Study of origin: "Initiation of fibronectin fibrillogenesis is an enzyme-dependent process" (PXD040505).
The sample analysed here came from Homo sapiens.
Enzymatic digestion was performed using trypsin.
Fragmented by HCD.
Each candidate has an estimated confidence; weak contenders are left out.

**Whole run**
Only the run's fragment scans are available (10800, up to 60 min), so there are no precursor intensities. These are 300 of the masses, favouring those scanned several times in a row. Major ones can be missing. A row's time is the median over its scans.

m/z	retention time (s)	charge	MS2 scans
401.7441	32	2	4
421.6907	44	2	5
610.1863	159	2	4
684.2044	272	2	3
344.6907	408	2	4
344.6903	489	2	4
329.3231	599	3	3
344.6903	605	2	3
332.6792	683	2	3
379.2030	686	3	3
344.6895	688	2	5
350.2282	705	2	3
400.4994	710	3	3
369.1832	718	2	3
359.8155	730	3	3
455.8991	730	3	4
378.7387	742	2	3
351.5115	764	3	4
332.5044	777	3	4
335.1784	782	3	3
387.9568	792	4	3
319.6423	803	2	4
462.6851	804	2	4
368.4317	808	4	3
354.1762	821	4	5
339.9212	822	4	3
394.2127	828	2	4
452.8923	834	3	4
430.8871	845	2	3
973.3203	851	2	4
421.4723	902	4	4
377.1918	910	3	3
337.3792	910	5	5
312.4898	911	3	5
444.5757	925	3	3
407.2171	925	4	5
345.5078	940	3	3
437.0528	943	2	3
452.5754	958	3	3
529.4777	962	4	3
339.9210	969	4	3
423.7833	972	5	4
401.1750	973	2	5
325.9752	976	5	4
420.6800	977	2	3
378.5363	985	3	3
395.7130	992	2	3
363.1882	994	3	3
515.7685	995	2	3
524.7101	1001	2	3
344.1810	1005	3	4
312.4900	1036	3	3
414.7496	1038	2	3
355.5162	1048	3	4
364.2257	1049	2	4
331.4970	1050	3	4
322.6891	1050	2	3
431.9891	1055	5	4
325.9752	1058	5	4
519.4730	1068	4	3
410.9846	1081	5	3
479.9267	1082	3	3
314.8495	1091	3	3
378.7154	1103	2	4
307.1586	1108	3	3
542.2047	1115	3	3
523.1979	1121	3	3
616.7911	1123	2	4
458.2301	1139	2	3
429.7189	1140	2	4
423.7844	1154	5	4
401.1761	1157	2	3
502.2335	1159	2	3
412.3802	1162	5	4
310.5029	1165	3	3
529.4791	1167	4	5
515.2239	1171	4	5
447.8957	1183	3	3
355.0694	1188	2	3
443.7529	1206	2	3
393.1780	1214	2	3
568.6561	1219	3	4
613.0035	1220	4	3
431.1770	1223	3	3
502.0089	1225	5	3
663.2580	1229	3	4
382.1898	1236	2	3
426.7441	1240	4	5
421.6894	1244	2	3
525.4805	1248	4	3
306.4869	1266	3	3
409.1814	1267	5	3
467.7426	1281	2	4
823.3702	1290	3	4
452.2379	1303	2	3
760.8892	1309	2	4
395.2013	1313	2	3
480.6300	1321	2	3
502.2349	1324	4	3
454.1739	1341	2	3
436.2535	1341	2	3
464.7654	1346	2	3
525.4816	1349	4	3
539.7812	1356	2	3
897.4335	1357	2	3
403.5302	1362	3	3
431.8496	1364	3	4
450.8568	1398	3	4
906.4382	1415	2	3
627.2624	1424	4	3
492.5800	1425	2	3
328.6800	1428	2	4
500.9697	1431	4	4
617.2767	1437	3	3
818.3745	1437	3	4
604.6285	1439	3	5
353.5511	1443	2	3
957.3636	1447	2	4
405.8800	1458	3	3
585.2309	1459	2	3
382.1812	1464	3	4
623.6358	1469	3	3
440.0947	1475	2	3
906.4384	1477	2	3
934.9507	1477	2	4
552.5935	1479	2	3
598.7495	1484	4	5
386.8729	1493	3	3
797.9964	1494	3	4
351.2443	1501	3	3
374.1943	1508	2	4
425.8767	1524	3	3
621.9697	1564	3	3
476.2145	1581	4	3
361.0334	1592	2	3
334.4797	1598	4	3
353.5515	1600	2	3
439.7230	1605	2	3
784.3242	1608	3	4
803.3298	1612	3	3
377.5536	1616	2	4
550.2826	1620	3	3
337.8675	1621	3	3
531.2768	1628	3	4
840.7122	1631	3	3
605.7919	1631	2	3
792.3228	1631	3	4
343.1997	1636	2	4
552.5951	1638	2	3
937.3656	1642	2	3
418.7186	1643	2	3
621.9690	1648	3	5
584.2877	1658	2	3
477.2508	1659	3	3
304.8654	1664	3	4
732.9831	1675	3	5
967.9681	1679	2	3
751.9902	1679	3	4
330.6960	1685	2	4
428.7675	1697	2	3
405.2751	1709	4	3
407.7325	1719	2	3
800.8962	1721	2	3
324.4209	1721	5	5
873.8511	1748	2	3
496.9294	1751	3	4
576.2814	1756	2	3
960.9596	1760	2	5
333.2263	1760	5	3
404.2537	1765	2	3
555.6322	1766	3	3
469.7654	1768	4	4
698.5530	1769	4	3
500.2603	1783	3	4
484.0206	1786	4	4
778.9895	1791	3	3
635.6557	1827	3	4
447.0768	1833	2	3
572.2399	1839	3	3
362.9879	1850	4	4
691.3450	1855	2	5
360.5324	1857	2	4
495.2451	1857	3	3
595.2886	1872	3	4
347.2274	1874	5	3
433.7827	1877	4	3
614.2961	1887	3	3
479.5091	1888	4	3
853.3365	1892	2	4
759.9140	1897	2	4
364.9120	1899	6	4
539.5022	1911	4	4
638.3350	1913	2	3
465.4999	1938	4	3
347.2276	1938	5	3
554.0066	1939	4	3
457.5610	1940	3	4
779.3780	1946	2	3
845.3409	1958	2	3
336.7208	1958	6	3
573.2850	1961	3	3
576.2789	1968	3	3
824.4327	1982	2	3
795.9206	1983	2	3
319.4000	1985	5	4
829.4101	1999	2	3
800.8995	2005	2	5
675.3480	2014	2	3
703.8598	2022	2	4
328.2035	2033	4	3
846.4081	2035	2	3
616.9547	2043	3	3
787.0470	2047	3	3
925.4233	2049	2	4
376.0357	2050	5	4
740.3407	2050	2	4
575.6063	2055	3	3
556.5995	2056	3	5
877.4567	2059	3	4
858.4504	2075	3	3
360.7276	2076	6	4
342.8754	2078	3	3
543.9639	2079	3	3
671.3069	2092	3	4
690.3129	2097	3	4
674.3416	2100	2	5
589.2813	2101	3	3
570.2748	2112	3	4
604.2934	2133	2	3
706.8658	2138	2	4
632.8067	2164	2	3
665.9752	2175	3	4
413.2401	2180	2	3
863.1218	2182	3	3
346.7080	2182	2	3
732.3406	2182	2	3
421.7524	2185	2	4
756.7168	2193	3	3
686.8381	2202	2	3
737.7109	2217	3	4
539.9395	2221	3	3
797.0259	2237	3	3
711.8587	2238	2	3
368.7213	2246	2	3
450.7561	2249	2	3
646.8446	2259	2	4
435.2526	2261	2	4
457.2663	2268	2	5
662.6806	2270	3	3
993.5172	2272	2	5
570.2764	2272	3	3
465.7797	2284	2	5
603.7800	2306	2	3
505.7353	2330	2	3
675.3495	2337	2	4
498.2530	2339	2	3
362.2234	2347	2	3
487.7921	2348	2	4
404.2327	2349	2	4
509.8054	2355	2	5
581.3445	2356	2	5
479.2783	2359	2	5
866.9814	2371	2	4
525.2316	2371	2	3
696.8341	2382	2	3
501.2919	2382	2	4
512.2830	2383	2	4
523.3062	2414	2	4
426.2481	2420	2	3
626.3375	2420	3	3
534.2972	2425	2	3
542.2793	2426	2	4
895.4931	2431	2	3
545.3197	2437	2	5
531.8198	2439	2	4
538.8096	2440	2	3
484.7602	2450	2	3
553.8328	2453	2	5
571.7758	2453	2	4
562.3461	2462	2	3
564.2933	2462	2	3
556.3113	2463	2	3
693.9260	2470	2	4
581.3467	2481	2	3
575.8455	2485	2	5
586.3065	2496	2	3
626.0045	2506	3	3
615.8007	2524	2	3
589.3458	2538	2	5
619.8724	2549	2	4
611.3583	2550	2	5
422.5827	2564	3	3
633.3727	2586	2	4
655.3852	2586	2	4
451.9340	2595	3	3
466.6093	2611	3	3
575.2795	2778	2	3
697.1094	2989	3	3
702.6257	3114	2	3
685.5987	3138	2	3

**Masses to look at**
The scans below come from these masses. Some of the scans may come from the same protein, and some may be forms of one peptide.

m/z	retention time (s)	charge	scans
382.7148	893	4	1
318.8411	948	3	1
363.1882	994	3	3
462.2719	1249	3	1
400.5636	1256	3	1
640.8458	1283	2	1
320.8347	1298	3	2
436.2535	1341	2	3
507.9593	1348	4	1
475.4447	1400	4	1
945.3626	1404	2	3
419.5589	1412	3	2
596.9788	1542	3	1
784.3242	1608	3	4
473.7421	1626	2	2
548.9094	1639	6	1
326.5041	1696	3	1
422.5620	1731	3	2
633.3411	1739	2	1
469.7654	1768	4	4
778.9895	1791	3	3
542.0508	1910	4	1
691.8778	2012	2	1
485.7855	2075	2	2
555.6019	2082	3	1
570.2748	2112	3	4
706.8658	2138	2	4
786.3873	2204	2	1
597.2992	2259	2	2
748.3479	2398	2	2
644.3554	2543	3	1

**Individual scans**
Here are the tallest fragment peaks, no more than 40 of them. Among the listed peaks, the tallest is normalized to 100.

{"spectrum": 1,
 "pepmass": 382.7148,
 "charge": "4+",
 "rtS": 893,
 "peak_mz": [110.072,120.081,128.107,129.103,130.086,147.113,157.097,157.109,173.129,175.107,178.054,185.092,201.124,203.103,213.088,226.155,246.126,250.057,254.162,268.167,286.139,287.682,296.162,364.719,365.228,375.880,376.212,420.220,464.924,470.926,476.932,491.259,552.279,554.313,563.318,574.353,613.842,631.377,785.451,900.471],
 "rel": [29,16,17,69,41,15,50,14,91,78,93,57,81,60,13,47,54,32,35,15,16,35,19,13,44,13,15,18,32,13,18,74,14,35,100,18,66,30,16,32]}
Peptide call: VTTTPKN(+0.98)GPGPTKTK (0.95)
Fragment annotation: 129.103: y1-H2O, 130.086: y1-NH3, 147.113: y1, 173.129: a2, 201.124: b2, 287.682: y5++, 364.719: y7++, 375.880: y11+++, 376.212: y11+++ M+1, 476.932: y14+++, 552.279: internal-PKN(+0.98)GPG, 554.313: y11-H2O++, 563.318: y11++, 574.353: y5, 613.842: y12++, 631.377: y6, 785.451: y8, 900.471: y9

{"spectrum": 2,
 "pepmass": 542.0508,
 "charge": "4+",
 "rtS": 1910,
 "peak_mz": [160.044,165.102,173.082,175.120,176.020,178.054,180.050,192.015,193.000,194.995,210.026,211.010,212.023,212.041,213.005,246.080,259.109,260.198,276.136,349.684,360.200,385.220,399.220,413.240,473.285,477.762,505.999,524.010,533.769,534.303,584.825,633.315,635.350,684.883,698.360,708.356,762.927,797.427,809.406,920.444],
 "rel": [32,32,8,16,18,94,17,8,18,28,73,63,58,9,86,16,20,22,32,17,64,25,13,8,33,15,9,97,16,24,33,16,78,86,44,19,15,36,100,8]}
Peptide call: TSRPAQGVVTTLENVSPPRR (0.90)
Fragment annotation: 175.120: y1, 349.684: b7++, 399.220: b8++, 413.240: y7++, 477.762: y8++, 534.303: y9++, 584.825: y10++, 635.350: y11++, 684.883: y12++, 698.360: b7, 762.927: y14++, 797.427: b8

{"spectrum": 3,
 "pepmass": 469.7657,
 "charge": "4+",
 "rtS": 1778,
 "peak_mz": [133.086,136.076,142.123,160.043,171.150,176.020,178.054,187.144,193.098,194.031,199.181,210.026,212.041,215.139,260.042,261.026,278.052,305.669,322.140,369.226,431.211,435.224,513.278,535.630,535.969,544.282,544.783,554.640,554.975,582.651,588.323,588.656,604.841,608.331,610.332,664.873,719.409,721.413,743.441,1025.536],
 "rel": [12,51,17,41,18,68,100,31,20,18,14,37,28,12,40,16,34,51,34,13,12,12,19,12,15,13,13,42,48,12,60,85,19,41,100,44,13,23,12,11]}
Peptide call: ITGYIIKYEK(+57.02)PGSPPR (0.45) / ITGYIIKYE(+57.02)KPGSPPR (0.30)
The peaks do not settle the modification site.
Fragment annotation (top candidate): 136.076: imm(Y), 187.144: a2, 215.139: b2, 305.669: y6++, 322.140: internal-TGY, 369.226: y3, 435.224: b4, 513.278: y5, 535.630: b14+++, 535.969: b14+++ M+1, 544.282: y9++, 544.783: y9++ M+1, 554.640: y14+++, 554.975: y14+++ M+1, 588.323: y15+++, 588.656: y15+++ M+1, 608.331: y10++, 610.332: y6, 664.873: y11++, 721.413: y12++

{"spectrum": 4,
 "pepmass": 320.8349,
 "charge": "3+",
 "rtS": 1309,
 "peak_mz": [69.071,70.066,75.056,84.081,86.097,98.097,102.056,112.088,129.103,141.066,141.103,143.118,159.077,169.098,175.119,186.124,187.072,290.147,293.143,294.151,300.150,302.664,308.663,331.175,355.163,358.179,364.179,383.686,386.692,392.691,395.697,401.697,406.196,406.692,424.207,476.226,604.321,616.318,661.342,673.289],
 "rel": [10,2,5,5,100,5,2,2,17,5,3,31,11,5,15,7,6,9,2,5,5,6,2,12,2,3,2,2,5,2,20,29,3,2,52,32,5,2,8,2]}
Peptide call: IGEK(+57.02)WDR (0.50) / IGE(+57.02)KWDR (0.20)
The peaks do not settle the modification site.
Fragment annotation (top candidate): 86.097: imm(L/I), 102.056: imm(E), 112.088: imm(R-NH3), 143.118: a2, 159.077: internal-GE-CO, 175.119: y1, 187.072: internal-GE, 290.147: y2, 331.175: y4++, 386.692: y5-H2O++, 395.697: y5++, 424.207: y6++, 476.226: y3, 661.342: y4

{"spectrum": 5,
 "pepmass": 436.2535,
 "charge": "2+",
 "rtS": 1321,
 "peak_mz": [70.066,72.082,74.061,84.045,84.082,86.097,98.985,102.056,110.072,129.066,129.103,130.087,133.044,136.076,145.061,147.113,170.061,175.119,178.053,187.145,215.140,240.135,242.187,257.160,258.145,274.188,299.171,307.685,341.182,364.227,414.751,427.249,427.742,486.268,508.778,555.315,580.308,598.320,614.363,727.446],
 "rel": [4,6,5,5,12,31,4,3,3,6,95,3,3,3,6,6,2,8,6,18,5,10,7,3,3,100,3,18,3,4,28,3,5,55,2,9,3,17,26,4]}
Peptide call: (+43.01)-TIKPDVR (0.90)
Fragment annotation: 70.066: imm(P), 72.082: imm(V), 74.061: imm(T), 84.082: imm(K-NH3), 86.097: imm(L/I), 145.061: b1, 175.119: y1, 240.135: b2-H2O, 242.187: internal-IK, 257.160: y2-NH3, 258.145: b2, 274.188: y2, 299.171: y5-NH3++, 307.685: y5++, 341.182: internal-KPD, 364.227: y6++, 427.249: precursor-H2O++, 427.742: precursor-NH3++, 486.268: y4, 580.308: b5-H2O, 598.320: b5, 614.363: y5, 727.446: y6

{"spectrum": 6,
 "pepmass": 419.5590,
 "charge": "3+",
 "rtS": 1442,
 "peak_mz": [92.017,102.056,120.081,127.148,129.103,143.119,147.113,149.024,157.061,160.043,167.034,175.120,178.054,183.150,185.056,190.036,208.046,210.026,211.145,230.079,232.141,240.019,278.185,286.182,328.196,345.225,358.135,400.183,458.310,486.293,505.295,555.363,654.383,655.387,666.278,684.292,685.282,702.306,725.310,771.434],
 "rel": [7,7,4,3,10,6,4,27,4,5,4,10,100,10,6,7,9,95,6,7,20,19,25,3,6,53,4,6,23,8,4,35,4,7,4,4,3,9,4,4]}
Peptide call: NN(+0.98)QKSEPLIGR (0.50) / N(+0.98)NQKSEPLIGR (0.50)
The peaks do not settle the modification site.
Fragment annotation (top candidate): 102.056: imm(E), 175.120: y1, 230.079: b2, 232.141: y2, 278.185: y5++, 328.196: y3-NH3, 345.225: y3, 358.135: b3, 400.183: b7++, 458.310: y4, 505.295: y9-H2O++, 555.363: y5, 684.292: b6-H2O, 685.282: b6-NH3, 702.306: b6, 771.434: y7

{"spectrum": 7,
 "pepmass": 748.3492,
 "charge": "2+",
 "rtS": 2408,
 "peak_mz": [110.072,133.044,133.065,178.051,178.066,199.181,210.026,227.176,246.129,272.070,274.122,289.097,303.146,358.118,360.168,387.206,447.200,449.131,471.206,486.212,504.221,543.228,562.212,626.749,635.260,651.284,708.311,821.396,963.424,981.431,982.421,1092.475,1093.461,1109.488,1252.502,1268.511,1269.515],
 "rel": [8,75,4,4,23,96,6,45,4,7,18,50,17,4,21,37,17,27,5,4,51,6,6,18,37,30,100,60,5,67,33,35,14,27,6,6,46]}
Peptide call: LLC(+57.02)QC(+57.02)LGFGSGHF (0.99)
Fragment annotation: 110.072: imm(H), 133.044: imm(C(cam)), 199.181: a2, 227.176: b2, 246.129: internal-LC(+57.02)-CO, 274.122: internal-LC(+57.02), 289.097: internal-C(+57.02)Q, 303.146: y2, 360.168: y3, 387.206: b3, 447.200: y4, 449.131: internal-C(+57.02)QC(+57.02), 486.212: y5-H2O, 504.221: y5, 562.212: internal-LC(+57.02)QC(+57.02), 626.749: y11-NH3++, 635.260: y11++, 651.284: y6, 708.311: y7, 821.396: y8, 963.424: y9-H2O, 981.431: y9, 1109.488: y10, 1269.515: y11

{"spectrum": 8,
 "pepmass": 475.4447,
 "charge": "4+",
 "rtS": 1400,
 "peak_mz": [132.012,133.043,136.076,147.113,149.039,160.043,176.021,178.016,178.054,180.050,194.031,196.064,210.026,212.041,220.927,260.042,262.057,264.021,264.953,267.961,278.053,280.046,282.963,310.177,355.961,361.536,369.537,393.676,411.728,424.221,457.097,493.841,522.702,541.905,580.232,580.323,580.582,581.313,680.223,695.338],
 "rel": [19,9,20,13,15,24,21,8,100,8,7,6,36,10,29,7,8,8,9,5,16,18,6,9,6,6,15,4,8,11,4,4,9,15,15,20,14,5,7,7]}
Peptide call: C(+57.02)DSSRWC(+57.02)HDN(+0.98)GVNYK (0.70)
Fragment annotation: 133.043: a1, 136.076: imm(Y), 147.113: y1, 310.177: y2, 424.221: y3, 541.905: y13+++, 680.223: b11-NH3++, 695.338: y6

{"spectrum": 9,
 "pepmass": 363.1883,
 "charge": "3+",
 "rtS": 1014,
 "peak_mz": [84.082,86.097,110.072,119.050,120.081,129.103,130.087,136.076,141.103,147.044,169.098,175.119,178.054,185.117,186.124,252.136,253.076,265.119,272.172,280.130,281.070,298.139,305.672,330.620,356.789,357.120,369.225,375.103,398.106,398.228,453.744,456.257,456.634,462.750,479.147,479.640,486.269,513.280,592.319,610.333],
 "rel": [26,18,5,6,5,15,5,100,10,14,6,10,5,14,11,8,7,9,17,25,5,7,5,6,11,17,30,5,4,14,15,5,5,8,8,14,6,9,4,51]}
Peptide call: YEK(+57.02)PGSPPR (0.80)
Fragment annotation: 136.076: imm(Y), 175.119: y1, 185.117: y3++, 265.119: a2, 272.172: y2, 305.672: y6++, 369.225: y3, 398.228: y7++, 453.744: y8-H2O++, 456.257: y4, 462.750: y8++, 513.280: y5, 592.319: y6-H2O, 610.333: y6

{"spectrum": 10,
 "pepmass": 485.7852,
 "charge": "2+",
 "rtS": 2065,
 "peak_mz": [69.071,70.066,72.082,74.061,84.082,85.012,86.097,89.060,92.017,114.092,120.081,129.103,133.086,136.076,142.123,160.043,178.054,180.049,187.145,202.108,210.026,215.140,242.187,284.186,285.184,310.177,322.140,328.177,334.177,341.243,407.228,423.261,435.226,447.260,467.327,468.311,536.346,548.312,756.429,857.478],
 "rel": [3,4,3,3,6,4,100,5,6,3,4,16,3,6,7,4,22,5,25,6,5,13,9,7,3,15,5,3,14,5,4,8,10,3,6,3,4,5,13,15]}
Peptide call: ITGYIIKY (0.98)
Fragment annotation: 74.061: imm(T), 84.082: imm(K-NH3), 86.097: imm(L/I), 136.076: imm(Y), 187.145: a2, 215.140: b2, 242.187: internal-IK, 310.177: y2, 322.140: internal-TGY, 334.177: internal-GYI, 407.228: a4, 423.261: y3, 435.226: b4, 447.260: internal-GYII, 536.346: y4, 548.312: b5, 756.429: y6, 857.478: y7

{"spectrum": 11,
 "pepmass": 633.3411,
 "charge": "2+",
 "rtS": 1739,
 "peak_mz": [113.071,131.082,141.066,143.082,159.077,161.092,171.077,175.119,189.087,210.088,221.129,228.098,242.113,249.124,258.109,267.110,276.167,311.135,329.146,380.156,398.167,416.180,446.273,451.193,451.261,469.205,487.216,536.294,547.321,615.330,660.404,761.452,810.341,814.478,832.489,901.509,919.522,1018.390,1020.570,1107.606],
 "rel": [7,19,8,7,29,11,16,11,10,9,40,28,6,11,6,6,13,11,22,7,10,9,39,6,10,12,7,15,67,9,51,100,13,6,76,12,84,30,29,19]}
Peptide call: GTSTSATLTGLTR (0.99)
Fragment annotation: 131.082: a2, 141.066: b2-H2O, 159.077: b2, 161.092: internal-TS-CO, 171.077: internal-TS-H2O, 175.119: y1, 189.087: internal-TS, 228.098: b3-H2O, 276.167: y2, 329.146: b4-H2O, 416.180: b5-H2O, 446.273: y4, 451.261: y9-H2O++, 487.216: b6-H2O, 547.321: y5, 660.404: y6, 761.452: y7, 814.478: y8-H2O, 832.489: y8, 901.509: y9-H2O, 919.522: y9, 1020.570: y10, 1107.606: y11

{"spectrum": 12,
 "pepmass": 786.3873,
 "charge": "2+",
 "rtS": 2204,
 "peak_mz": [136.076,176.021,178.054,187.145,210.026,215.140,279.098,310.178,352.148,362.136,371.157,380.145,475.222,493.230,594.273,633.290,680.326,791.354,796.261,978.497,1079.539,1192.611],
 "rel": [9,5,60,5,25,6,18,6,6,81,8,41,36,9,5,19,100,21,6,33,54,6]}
Peptide call: (+27.99)-SYTITGLQPGTDYK (0.40)
Fragment annotation: 136.076: imm(Y), 187.145: internal-TI-CO, 215.140: internal-TI, 279.098: b2, 310.178: y2, 352.148: a3, 362.136: b3-H2O, 371.157: internal-PGTD, 380.145: b3, 475.222: b4-H2O, 493.230: b4, 594.273: b5, 633.290: b6-H2O, 680.326: y6, 791.354: y7-NH3, 978.497: y9, 1079.539: y10, 1192.611: y11

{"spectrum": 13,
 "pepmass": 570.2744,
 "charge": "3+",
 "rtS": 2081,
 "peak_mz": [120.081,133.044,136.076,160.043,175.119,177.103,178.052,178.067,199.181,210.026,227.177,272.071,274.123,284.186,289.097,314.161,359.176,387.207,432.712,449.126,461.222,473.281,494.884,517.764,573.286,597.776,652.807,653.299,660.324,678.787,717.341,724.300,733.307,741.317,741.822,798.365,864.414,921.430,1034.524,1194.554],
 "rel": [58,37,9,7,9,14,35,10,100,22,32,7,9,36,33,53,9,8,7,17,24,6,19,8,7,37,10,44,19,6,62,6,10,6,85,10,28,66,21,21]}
Compared with scan 7, the neutral mass is about 213.12 Da heavier. The peaks in common include that scan's b2 and b3. Shifted by that mass: scan 7's y3 to 573.286 (y4 here), y4 to 660.324 (y5 here), y5 to 717.341 (y6 here), y6 to 864.414 (y7 here), y7 to 921.430 (y8 here).
Peptide call: LLC(+57.02)QC(+57.02)LGFGSGH(+57.02)FR (0.70)
Fragment annotation: 120.081: imm(F), 133.044: imm(C(cam)), 175.119: y1, 199.181: a2, 227.177: b2, 274.123: internal-LC(+57.02), 289.097: internal-C(+57.02)Q, 359.176: y6++, 387.207: b3, 432.712: y7++, 449.126: internal-C(+57.02)QC(+57.02), 461.222: y8++, 494.884: y12+++, 517.764: y9++, 573.286: y4, 597.776: y10++, 652.807: y11-H2O++, 653.299: y11-NH3++, 660.324: y5, 717.341: y6, 733.307: y12-NH3++, 741.822: y12++, 798.365: y13++, 864.414: y7, 921.430: y8, 1034.524: y9, 1194.554: y10

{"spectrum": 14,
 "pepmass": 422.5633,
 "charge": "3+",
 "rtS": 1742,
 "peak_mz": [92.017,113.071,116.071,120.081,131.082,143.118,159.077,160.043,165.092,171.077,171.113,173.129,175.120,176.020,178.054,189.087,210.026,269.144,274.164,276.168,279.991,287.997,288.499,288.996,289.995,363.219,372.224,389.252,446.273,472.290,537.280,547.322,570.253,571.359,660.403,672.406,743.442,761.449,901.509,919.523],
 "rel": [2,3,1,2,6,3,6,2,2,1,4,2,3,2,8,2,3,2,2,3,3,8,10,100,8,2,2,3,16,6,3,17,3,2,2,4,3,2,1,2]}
Same neutral mass as scan 11, at another charge and at about the same time. Shared peaks include that scan's b2, y1, y2, y4, y5, y6, y7 and y9.
Peptide call: GTSTSATLTGLTR (0.99)
Fragment annotation: 131.082: a2, 159.077: b2, 175.120: y1, 274.164: y5++, 276.168: y2, 372.224: y3-NH3, 389.252: y3, 446.273: y4, 547.322: y5, 660.403: y6, 743.442: y7-H2O, 761.449: y7, 901.509: y9-H2O, 919.523: y9

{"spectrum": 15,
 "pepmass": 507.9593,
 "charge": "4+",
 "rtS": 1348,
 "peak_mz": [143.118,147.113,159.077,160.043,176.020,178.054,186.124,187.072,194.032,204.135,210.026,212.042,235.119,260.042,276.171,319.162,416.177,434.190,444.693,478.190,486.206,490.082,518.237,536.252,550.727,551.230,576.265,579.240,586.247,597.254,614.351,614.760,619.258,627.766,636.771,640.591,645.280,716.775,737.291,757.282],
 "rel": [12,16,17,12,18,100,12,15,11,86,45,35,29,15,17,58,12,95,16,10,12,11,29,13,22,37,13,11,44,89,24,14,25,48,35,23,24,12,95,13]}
Peptide call: GEFKC(+57.02)DPHEATC(+57.02)YDDGK (0.99)
Fragment annotation: 147.113: y1, 159.077: a2, 186.124: y2-H2O, 187.072: b2, 204.135: y2, 235.119: internal-PH, 276.171: internal-FK, 319.162: y3, 416.177: y4-H2O, 434.190: y4, 478.190: b12+++, 486.206: b8++, 550.727: b9++, 551.230: internal-FKC(+57.02)D, 579.240: y5-H2O, 586.247: b10++, 597.254: y5, 627.766: b11-H2O++, 636.771: b11++, 737.291: b6, 757.282: y6

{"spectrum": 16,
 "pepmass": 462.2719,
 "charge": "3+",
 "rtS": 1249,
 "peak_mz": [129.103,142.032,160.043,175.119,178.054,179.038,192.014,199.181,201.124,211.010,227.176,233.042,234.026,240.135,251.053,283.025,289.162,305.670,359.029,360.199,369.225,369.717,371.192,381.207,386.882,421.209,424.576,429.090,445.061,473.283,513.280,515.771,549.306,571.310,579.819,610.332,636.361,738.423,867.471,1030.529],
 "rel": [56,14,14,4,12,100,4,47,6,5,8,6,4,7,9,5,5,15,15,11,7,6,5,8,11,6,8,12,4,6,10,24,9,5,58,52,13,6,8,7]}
Peptide call: IIKYEKPGSPPR (0.99)
Fragment annotation: 175.119: y1, 199.181: a2, 227.176: b2, 305.670: y6++, 369.225: y3, 369.717: y7++, 386.882: y10+++, 421.209: internal-KYE, 424.576: y11+++, 513.280: y5, 515.771: y9++, 549.306: internal-KYEK, 571.310: y10-NH3++, 579.819: y10++, 610.332: y6, 636.361: y11++, 738.423: y7, 867.471: y8, 1030.529: y9

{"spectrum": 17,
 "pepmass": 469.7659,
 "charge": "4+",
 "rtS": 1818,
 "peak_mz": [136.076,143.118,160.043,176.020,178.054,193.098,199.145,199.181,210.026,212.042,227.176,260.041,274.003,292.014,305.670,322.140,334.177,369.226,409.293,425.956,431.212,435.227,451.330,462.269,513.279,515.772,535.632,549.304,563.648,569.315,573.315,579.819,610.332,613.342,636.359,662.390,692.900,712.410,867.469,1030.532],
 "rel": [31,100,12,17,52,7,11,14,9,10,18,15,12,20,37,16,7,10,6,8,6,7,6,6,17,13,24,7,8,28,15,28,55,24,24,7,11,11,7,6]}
Compared with scan 16, this peptide measures about 491.24 Da heavier. The peaks in common include that scan's y5, y6, y6++, y8, y9, y9++, y10++ and y11++.
Peptide call: (+57.02)-ITGYIIKYEKPGSPPR (0.65)
Fragment annotation: 136.076: imm(Y), 143.118: a1, 199.181: internal-II-CO, 227.176: internal-II, 305.670: y6++, 322.140: internal-TGY, 334.177: internal-GYI, 369.226: y3, 435.227: internal-TGYI, 462.269: y12+++, 513.279: y5, 515.772: y9++, 535.632: b14+++, 549.304: internal-KYEK, 569.315: y15+++, 579.819: y10++, 610.332: y6, 636.359: y11++, 692.900: y12++, 867.469: y8, 1030.532: y9

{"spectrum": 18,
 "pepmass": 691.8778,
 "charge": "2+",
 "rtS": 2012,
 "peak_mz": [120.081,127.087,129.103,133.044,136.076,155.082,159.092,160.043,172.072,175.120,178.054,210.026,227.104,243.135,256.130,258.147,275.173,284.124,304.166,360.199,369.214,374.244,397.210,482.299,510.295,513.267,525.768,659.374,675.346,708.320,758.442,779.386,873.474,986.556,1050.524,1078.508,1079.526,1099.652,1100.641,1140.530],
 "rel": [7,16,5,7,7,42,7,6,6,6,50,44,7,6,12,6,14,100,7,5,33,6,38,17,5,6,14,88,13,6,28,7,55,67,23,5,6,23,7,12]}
Peptide call: GPEILDVPSTVQK (0.99)
Fragment annotation: 127.087: a2, 129.103: y1-H2O, 155.082: b2, 227.104: internal-PE, 243.135: internal-EI, 256.130: a3, 258.147: y2-NH3, 275.173: y2, 284.124: b3, 369.214: a4, 374.244: y3, 397.210: b4, 482.299: a5, 510.295: b5, 513.267: internal-PSTVQ, 659.374: y6, 758.442: y7, 873.474: y8, 986.556: y9, 1099.652: y10

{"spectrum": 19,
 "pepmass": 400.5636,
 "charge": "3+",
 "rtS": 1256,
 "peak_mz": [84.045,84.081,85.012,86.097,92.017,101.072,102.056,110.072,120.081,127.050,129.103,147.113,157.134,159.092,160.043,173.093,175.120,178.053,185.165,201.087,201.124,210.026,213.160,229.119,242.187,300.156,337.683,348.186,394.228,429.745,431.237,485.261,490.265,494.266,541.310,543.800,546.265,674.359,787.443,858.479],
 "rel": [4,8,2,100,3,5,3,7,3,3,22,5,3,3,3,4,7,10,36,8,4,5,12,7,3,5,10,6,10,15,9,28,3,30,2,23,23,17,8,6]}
Peptide call: IVEALKDQQR (0.99)
Fragment annotation: 84.045: imm(E-H2O), 84.081: imm(K-NH3), 86.097: imm(L/I), 101.072: imm(Q), 102.056: imm(E), 173.093: internal-EA-CO, 175.120: y1, 185.165: a2, 201.087: internal-EA, 201.124: internal-VE-CO, 213.160: b2, 229.119: internal-VE, 242.187: internal-LK, 300.156: internal-VEA, 337.683: y5++, 394.228: y6++, 429.745: y7++, 431.237: y3, 485.261: y8-H2O++, 494.266: y8++, 543.800: y9++, 546.265: y4, 674.359: y5, 787.443: y6, 858.479: y7

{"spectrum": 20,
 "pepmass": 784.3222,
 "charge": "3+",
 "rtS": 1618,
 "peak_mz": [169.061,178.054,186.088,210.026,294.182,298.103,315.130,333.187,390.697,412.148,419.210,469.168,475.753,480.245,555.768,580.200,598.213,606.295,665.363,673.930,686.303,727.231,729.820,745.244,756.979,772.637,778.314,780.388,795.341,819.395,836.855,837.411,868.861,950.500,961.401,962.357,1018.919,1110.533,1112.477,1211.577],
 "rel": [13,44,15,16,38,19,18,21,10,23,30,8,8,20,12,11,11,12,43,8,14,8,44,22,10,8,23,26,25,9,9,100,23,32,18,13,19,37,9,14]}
Peptide call: QGEN(+0.98)GQM(+15.99)MSC(+57.02)TC(+57.02)LGN(+0.98)GKGEFK (0.95)
Fragment annotation: 169.061: b2-NH3, 186.088: b2, 294.182: y2, 298.103: b3-NH3, 315.130: b3, 333.187: y6++, 390.697: y7++, 412.148: b4-H2O, 419.210: y8++, 469.168: b5-H2O, 475.753: y9++, 480.245: y4, 555.768: y10++, 598.213: b6-NH3, 606.295: y11++, 665.363: y6, 686.303: y12++, 729.820: y13++, 745.244: b7-NH3, 778.314: precursor-H2O+++, 780.388: y7, 795.341: y14++, 819.395: y8-H2O, 837.411: y8, 868.861: y15++, 950.500: y9, 961.401: y17++, 1018.919: y18++, 1110.533: y10, 1211.577: y11

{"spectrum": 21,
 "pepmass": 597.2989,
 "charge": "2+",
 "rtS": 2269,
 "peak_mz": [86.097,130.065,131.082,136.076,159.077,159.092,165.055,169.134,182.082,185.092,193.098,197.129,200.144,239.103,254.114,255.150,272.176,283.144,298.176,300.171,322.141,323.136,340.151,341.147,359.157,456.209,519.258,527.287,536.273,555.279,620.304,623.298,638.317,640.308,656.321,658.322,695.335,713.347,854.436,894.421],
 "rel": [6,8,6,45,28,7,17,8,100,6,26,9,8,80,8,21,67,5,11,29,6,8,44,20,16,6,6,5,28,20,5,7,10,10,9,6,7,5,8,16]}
Peptide call: WLPSSSPVTGY (0.99)
Fragment annotation: 86.097: imm(L/I), 131.082: internal-TG-CO, 136.076: imm(Y), 159.077: internal-TG, 159.092: imm(W), 169.134: internal-PV-CO, 182.082: y1, 185.092: internal-PS, 197.129: internal-PV, 239.103: y2, 272.176: a2, 298.176: internal-LPS, 300.171: b2, 322.141: y3-H2O, 340.151: y3, 359.157: internal-PSSS, 456.209: internal-PSSSP, 536.273: y5, 555.279: internal-PSSSPV, 640.308: b6-H2O, 658.322: b6, 854.436: b8, 894.421: y9

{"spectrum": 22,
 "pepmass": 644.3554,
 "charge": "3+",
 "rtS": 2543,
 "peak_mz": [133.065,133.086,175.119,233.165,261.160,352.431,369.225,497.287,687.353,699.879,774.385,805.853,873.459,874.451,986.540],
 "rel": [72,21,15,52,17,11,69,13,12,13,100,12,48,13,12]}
Peptide call: FLATTPNSLLVSW(+3.99)QPPR (0.90)
Fragment annotation: 175.119: y1, 233.165: a2, 261.160: b2, 369.225: y3, 497.287: y4, 687.353: y5, 774.385: y6, 873.459: y7, 986.540: y8

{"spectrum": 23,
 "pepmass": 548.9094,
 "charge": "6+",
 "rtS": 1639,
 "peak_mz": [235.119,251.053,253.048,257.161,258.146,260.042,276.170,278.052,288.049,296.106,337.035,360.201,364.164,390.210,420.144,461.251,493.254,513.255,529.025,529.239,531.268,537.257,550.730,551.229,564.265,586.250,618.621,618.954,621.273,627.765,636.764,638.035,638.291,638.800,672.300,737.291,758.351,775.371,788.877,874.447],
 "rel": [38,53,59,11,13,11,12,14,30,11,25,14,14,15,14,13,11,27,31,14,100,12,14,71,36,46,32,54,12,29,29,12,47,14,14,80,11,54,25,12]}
Peptide call: GEFKC(+57.02)DPHEATC(+57.02)YDDGKTYHVGEQWQK as its M+3 isotope (0.90)
Fragment annotation: 257.161: y2-H2O, 258.146: y2-NH3, 364.164: internal-PHE, 461.251: y3, 550.730: b9++, 551.229: internal-FKC(+57.02)D, 564.265: y14+++, 586.250: b10++, 618.621: y15+++, 618.954: y15+++ M+1, 627.765: b11-H2O++, 636.764: b11++, 737.291: b6, 758.351: y6-NH3, 775.371: y6, 874.447: y7

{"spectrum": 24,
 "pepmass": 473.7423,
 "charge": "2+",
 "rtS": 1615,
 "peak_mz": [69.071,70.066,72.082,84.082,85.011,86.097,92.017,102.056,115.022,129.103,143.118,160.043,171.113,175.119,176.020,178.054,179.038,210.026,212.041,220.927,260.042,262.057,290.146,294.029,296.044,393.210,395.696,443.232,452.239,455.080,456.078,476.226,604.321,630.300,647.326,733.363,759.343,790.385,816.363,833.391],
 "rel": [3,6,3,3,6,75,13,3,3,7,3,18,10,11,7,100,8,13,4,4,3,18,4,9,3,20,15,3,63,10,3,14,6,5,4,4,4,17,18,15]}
Peptide call: IGEK(+43.01)WDR (0.60) / (+43.01)-IGEKWDR (0.30)
The peaks do not settle the modification site.
Fragment annotation (top candidate): 86.097: imm(L/I), 102.056: imm(E), 143.118: a2, 171.113: b2, 175.119: y1, 290.146: y2, 476.226: y3, 630.300: y4-NH3, 647.326: y4, 759.343: y5-NH3, 816.363: y6-NH3, 833.391: y6

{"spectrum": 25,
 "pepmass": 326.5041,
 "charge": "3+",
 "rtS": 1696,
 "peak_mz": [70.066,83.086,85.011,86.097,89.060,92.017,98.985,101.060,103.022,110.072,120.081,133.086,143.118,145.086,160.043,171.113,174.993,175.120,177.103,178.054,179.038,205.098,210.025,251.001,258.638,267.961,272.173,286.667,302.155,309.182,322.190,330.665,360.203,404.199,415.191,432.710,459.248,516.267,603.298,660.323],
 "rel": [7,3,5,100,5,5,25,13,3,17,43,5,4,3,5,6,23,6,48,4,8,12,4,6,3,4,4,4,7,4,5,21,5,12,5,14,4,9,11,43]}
Peptide call: LGFGSGHFR (0.99)
Fragment annotation: 86.097: imm(L/I), 110.072: imm(H), 120.081: imm(F), 143.118: a2, 171.113: b2, 175.120: y1, 177.103: internal-GF-CO, 205.098: internal-GF, 258.638: y4++, 302.155: y5++, 322.190: y2, 330.665: y6++, 404.199: y7++, 432.710: y8++, 459.248: y3, 516.267: y4, 603.298: y5, 660.323: y6

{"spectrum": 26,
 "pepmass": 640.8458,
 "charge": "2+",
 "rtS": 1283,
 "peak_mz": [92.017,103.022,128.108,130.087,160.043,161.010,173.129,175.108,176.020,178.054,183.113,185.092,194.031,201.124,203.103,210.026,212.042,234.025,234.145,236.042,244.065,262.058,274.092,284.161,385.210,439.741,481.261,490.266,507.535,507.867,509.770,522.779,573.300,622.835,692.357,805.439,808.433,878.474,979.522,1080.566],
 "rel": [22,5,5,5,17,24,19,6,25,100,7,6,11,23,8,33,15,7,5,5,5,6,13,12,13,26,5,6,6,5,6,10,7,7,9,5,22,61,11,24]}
Peptide call: VTTTPKN(-17.03)GPGPTK (0.25)
Fragment annotation: 130.087: y1-NH3, 173.129: a2, 183.113: b2-H2O, 201.124: b2, 284.161: b3-H2O, 385.210: b4-H2O, 439.741: y9++, 481.261: y10-H2O++, 490.266: y10++, 878.474: y9, 979.522: y10, 1080.566: y11

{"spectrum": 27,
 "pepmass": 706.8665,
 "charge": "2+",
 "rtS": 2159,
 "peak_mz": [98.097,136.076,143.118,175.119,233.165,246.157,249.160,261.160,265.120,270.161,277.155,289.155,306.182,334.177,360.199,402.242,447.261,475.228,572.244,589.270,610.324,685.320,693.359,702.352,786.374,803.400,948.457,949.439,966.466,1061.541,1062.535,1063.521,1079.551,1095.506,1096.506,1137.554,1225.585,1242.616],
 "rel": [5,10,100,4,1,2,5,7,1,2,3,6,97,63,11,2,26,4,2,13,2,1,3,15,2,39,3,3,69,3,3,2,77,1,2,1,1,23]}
Peptide call: (+57.02)-IYLYTLNDNAR (0.85)
Fragment annotation: 136.076: imm(Y), 143.118: a1, 175.119: y1, 246.157: y2, 249.160: internal-YL-CO, 265.120: internal-YT, 277.155: internal-YL, 306.182: a2, 334.177: b2, 360.199: y3, 447.261: b3, 475.228: y4, 572.244: y5-NH3, 589.270: y5, 610.324: b4, 693.359: b5-H2O, 702.352: y6, 786.374: y7-NH3, 803.400: y7, 948.457: y8-H2O, 949.439: y8-NH3, 966.466: y8, 1061.541: y9-H2O, 1079.551: y9, 1225.585: y10-NH3, 1242.616: y10

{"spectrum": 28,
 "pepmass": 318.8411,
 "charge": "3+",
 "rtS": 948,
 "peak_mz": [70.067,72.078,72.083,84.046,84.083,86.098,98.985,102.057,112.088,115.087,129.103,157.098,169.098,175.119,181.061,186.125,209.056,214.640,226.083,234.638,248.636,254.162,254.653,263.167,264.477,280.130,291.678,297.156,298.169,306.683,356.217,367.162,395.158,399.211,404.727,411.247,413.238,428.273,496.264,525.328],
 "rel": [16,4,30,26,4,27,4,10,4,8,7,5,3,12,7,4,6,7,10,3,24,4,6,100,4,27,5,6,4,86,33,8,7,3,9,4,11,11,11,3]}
Peptide call: ENVSPPRR (0.99)
Fragment annotation: 70.067: imm(P), 72.083: imm(V), 102.057: a1, 112.088: imm(R-NH3), 175.119: y1, 214.640: y3++, 226.083: b2-H2O, 254.162: internal-PR, 254.653: y4-NH3++, 263.167: y4++, 298.169: y5-NH3++, 306.683: y5++, 356.217: y6++, 404.727: y7-NH3++, 411.247: y3-NH3, 413.238: y7++, 428.273: y3, 525.328: y4

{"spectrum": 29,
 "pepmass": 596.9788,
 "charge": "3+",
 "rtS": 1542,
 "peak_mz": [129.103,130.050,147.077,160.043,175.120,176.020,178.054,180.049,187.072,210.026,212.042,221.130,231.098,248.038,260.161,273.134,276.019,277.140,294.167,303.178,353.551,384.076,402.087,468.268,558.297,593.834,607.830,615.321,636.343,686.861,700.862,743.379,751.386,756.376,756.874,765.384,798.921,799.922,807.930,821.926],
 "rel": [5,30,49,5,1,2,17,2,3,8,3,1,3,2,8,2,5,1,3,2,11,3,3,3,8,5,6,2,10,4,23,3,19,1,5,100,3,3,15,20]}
Peptide call: HRPRPYPPNVGEEIQ (0.99)
Fragment annotation: 130.050: y1-NH3, 147.077: y1, 187.072: internal-GE, 260.161: y2, 277.140: b2-NH3, 294.167: b2, 558.297: b9++, 607.830: b10++, 636.343: b11++, 700.862: b12++, 756.376: b13-H2O++, 756.874: b13-NH3++, 765.384: b13++, 821.926: b14++

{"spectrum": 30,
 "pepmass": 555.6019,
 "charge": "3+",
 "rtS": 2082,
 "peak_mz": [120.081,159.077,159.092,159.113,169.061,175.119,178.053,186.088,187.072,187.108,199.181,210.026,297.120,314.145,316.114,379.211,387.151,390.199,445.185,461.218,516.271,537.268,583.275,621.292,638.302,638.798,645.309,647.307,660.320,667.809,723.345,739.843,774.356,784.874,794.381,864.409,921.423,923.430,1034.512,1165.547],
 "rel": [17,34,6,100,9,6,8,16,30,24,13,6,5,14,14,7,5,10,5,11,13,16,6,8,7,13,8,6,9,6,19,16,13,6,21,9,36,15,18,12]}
Peptide call: SVGQQMIFEEHGFR (0.99)
Fragment annotation: 120.081: imm(F), 159.113: a2, 175.119: y1, 186.088: internal-GQ, 187.108: b2, 314.145: internal-GQQ, 379.211: y3, 445.185: internal-GQQM, 461.218: y7++, 516.271: y4, 583.275: y9++, 638.302: y10-H2O++, 638.798: y10-NH3++, 645.309: y5, 647.307: y10++, 739.843: y12++, 774.356: y6, 921.423: y7, 1034.512: y8, 1165.547: y9

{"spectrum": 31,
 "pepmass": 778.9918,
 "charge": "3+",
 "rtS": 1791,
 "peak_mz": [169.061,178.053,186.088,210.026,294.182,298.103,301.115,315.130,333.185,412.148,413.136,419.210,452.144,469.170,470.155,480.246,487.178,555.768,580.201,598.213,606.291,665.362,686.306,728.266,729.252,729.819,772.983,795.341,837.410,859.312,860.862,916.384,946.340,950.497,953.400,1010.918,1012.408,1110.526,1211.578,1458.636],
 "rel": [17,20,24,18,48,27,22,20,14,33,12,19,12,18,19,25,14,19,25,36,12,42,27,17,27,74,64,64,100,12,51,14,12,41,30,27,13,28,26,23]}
Compared with scan 20, this peptide measures about 15.99 Da lighter. Shared peaks include that scan's y9, y10, y10++, y11, y11++, y12++, y13++ and y14++. Shifted by that mass, divided by the ion's charge: that scan's y15++ to 860.862, y17++ to 953.400, y18++ to 1010.918.
Peptide call: QGEN(+0.98)GQMMSC(+57.02)TC(+57.02)LGN(+0.98)GKGEFK (0.98)
Fragment annotation: 169.061: b2-NH3, 186.088: b2, 294.182: y2, 298.103: b3-NH3, 301.115: internal-N(+0.98)GQ, 315.130: b3, 333.185: y6++, 412.148: b4-H2O, 419.210: y8++, 469.170: b5-H2O, 470.155: b5-NH3, 480.246: y4, 487.178: b5, 555.768: y10++, 598.213: b6-NH3, 606.291: y11++, 665.362: y6, 686.306: y12++, 728.266: b7-H2O, 729.252: b7-NH3, 729.819: y13++, 772.983: precursor-H2O+++, 795.341: y14++, 837.410: y8, 859.312: b8-H2O, 860.862: y15++, 916.384: y16-NH3++, 946.340: b9-H2O, 950.497: y9, 953.400: y17++, 1010.918: y18++, 1110.526: y10, 1211.578: y11, 1458.636: y13

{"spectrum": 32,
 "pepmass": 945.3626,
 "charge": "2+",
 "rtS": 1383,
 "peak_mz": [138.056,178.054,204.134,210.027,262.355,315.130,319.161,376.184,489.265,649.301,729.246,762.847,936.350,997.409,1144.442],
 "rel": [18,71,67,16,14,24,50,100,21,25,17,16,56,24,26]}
Compared with scan 20, this peptide measures about 461.23 Da lighter. Recurring here: scan 20's b3. Moved by the same mass: scan 20's y6 to 204.134 (y2 here), y7 to 319.161 (y3 here), y8 to 376.184 (y4 here), y9 to 489.265 (y5 here), y10 to 649.301 (y6 here).
Peptide call: QGEN(+0.98)GQMM(+15.99)SC(+57.02)TC(+57.02)LGN(+0.98)GK (0.85)
Fragment annotation: 204.134: y2, 315.130: b3, 319.161: y3, 376.184: y4, 489.265: y5, 649.301: y6, 729.246: b7-NH3, 936.350: precursor-H2O++, 997.409: y9, 1144.442: y10

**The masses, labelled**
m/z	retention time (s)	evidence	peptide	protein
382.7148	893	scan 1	VTTTPKN(+0.98)GPGPTKTK	FN1
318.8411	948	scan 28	ENVSPPRR	FN1
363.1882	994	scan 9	YEK(+57.02)PGSPPR (uncertain)	FN1, if the peptide is right
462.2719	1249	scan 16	IIKYEKPGSPPR	FN1
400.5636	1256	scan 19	IVEALKDQQR	FN1
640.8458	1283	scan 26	VTTTPKN(-17.03)GPGPTK (only a guess)	FN1, if the peptide is right
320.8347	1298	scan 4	IGEK(+57.02)WDR (uncertain)	FN1, if the peptide is right
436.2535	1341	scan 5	(+43.01)-TIKPDVR	FN1
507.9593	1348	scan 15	GEFKC(+57.02)DPHEATC(+57.02)YDDGK	FN1
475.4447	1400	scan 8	C(+57.02)DSSRWC(+57.02)HDN(+0.98)GVNYK (uncertain)	FN1, if the peptide is right
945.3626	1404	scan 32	QGEN(+0.98)GQMM(+15.99)SC(+57.02)TC(+57.02)LGN(+0.98)GK	FN1
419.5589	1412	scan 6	NN(+0.98)QKSEPLIGR (site uncertain)	FN1
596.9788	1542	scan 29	HRPRPYPPNVGEEIQ	FN1
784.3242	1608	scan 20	QGEN(+0.98)GQM(+15.99)MSC(+57.02)TC(+57.02)LGN(+0.98)GKGEFK	FN1
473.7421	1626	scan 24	IGEK(+43.01)WDR (site uncertain)	FN1
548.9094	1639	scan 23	GEFKC(+57.02)DPHEATC(+57.02)YDDGKTYHVGEQWQK as its M+3 isotope	FN1
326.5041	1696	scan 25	LGFGSGHFR	FN1
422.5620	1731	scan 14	GTSTSATLTGLTR	FN1
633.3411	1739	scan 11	GTSTSATLTGLTR	FN1
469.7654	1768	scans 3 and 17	(+57.02)-ITGYIIKYEKPGSPPR (uncertain)	FN1, if the peptide is right
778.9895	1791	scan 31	QGEN(+0.98)GQMMSC(+57.02)TC(+57.02)LGN(+0.98)GKGEFK	FN1
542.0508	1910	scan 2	TSRPAQGVVTTLENVSPPRR	FN1
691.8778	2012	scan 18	GPEILDVPSTVQK	FN1
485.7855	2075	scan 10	ITGYIIKY	FN1
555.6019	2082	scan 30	SVGQQMIFEEHGFR	FN1
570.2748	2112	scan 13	LLC(+57.02)QC(+57.02)LGFGSGH(+57.02)FR (uncertain)	FN1, if the peptide is right
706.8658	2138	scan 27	(+57.02)-IYLYTLNDNAR	FN1
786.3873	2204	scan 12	(+27.99)-SYTITGLQPGTDYK (only a guess)	FN1, if the peptide is right
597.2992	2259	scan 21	WLPSSSPVTGY	FN1
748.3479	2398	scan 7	LLC(+57.02)QC(+57.02)LGFGSGHF	FN1
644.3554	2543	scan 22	FLATTPNSLLVSW(+3.99)QPPR	FN1

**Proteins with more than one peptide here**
- Scans 1, 2, 5, 6, 7, 10, 11, 14, 15, 16, 18, 19, 20, 21, 22, 23, 24, 25, 27, 28, 29, 30, 31 and 32: 22 peptides of Fibronectin (FN1, P02751). These scans cover residues 1653-1663, 1665-1679, 1891-1910, 1951-1957, 1972-1982, 2002-2018, 2021-2036, 2069-2079, 2098-2110, 2136-2149, 2162-2176, 2243-2255, 2262-2271, 2322-2335 and 2351-2401 of its 2477 residues. Scans 3, 4, 8, 9, 12, 13, 17 and 26 may belong here too.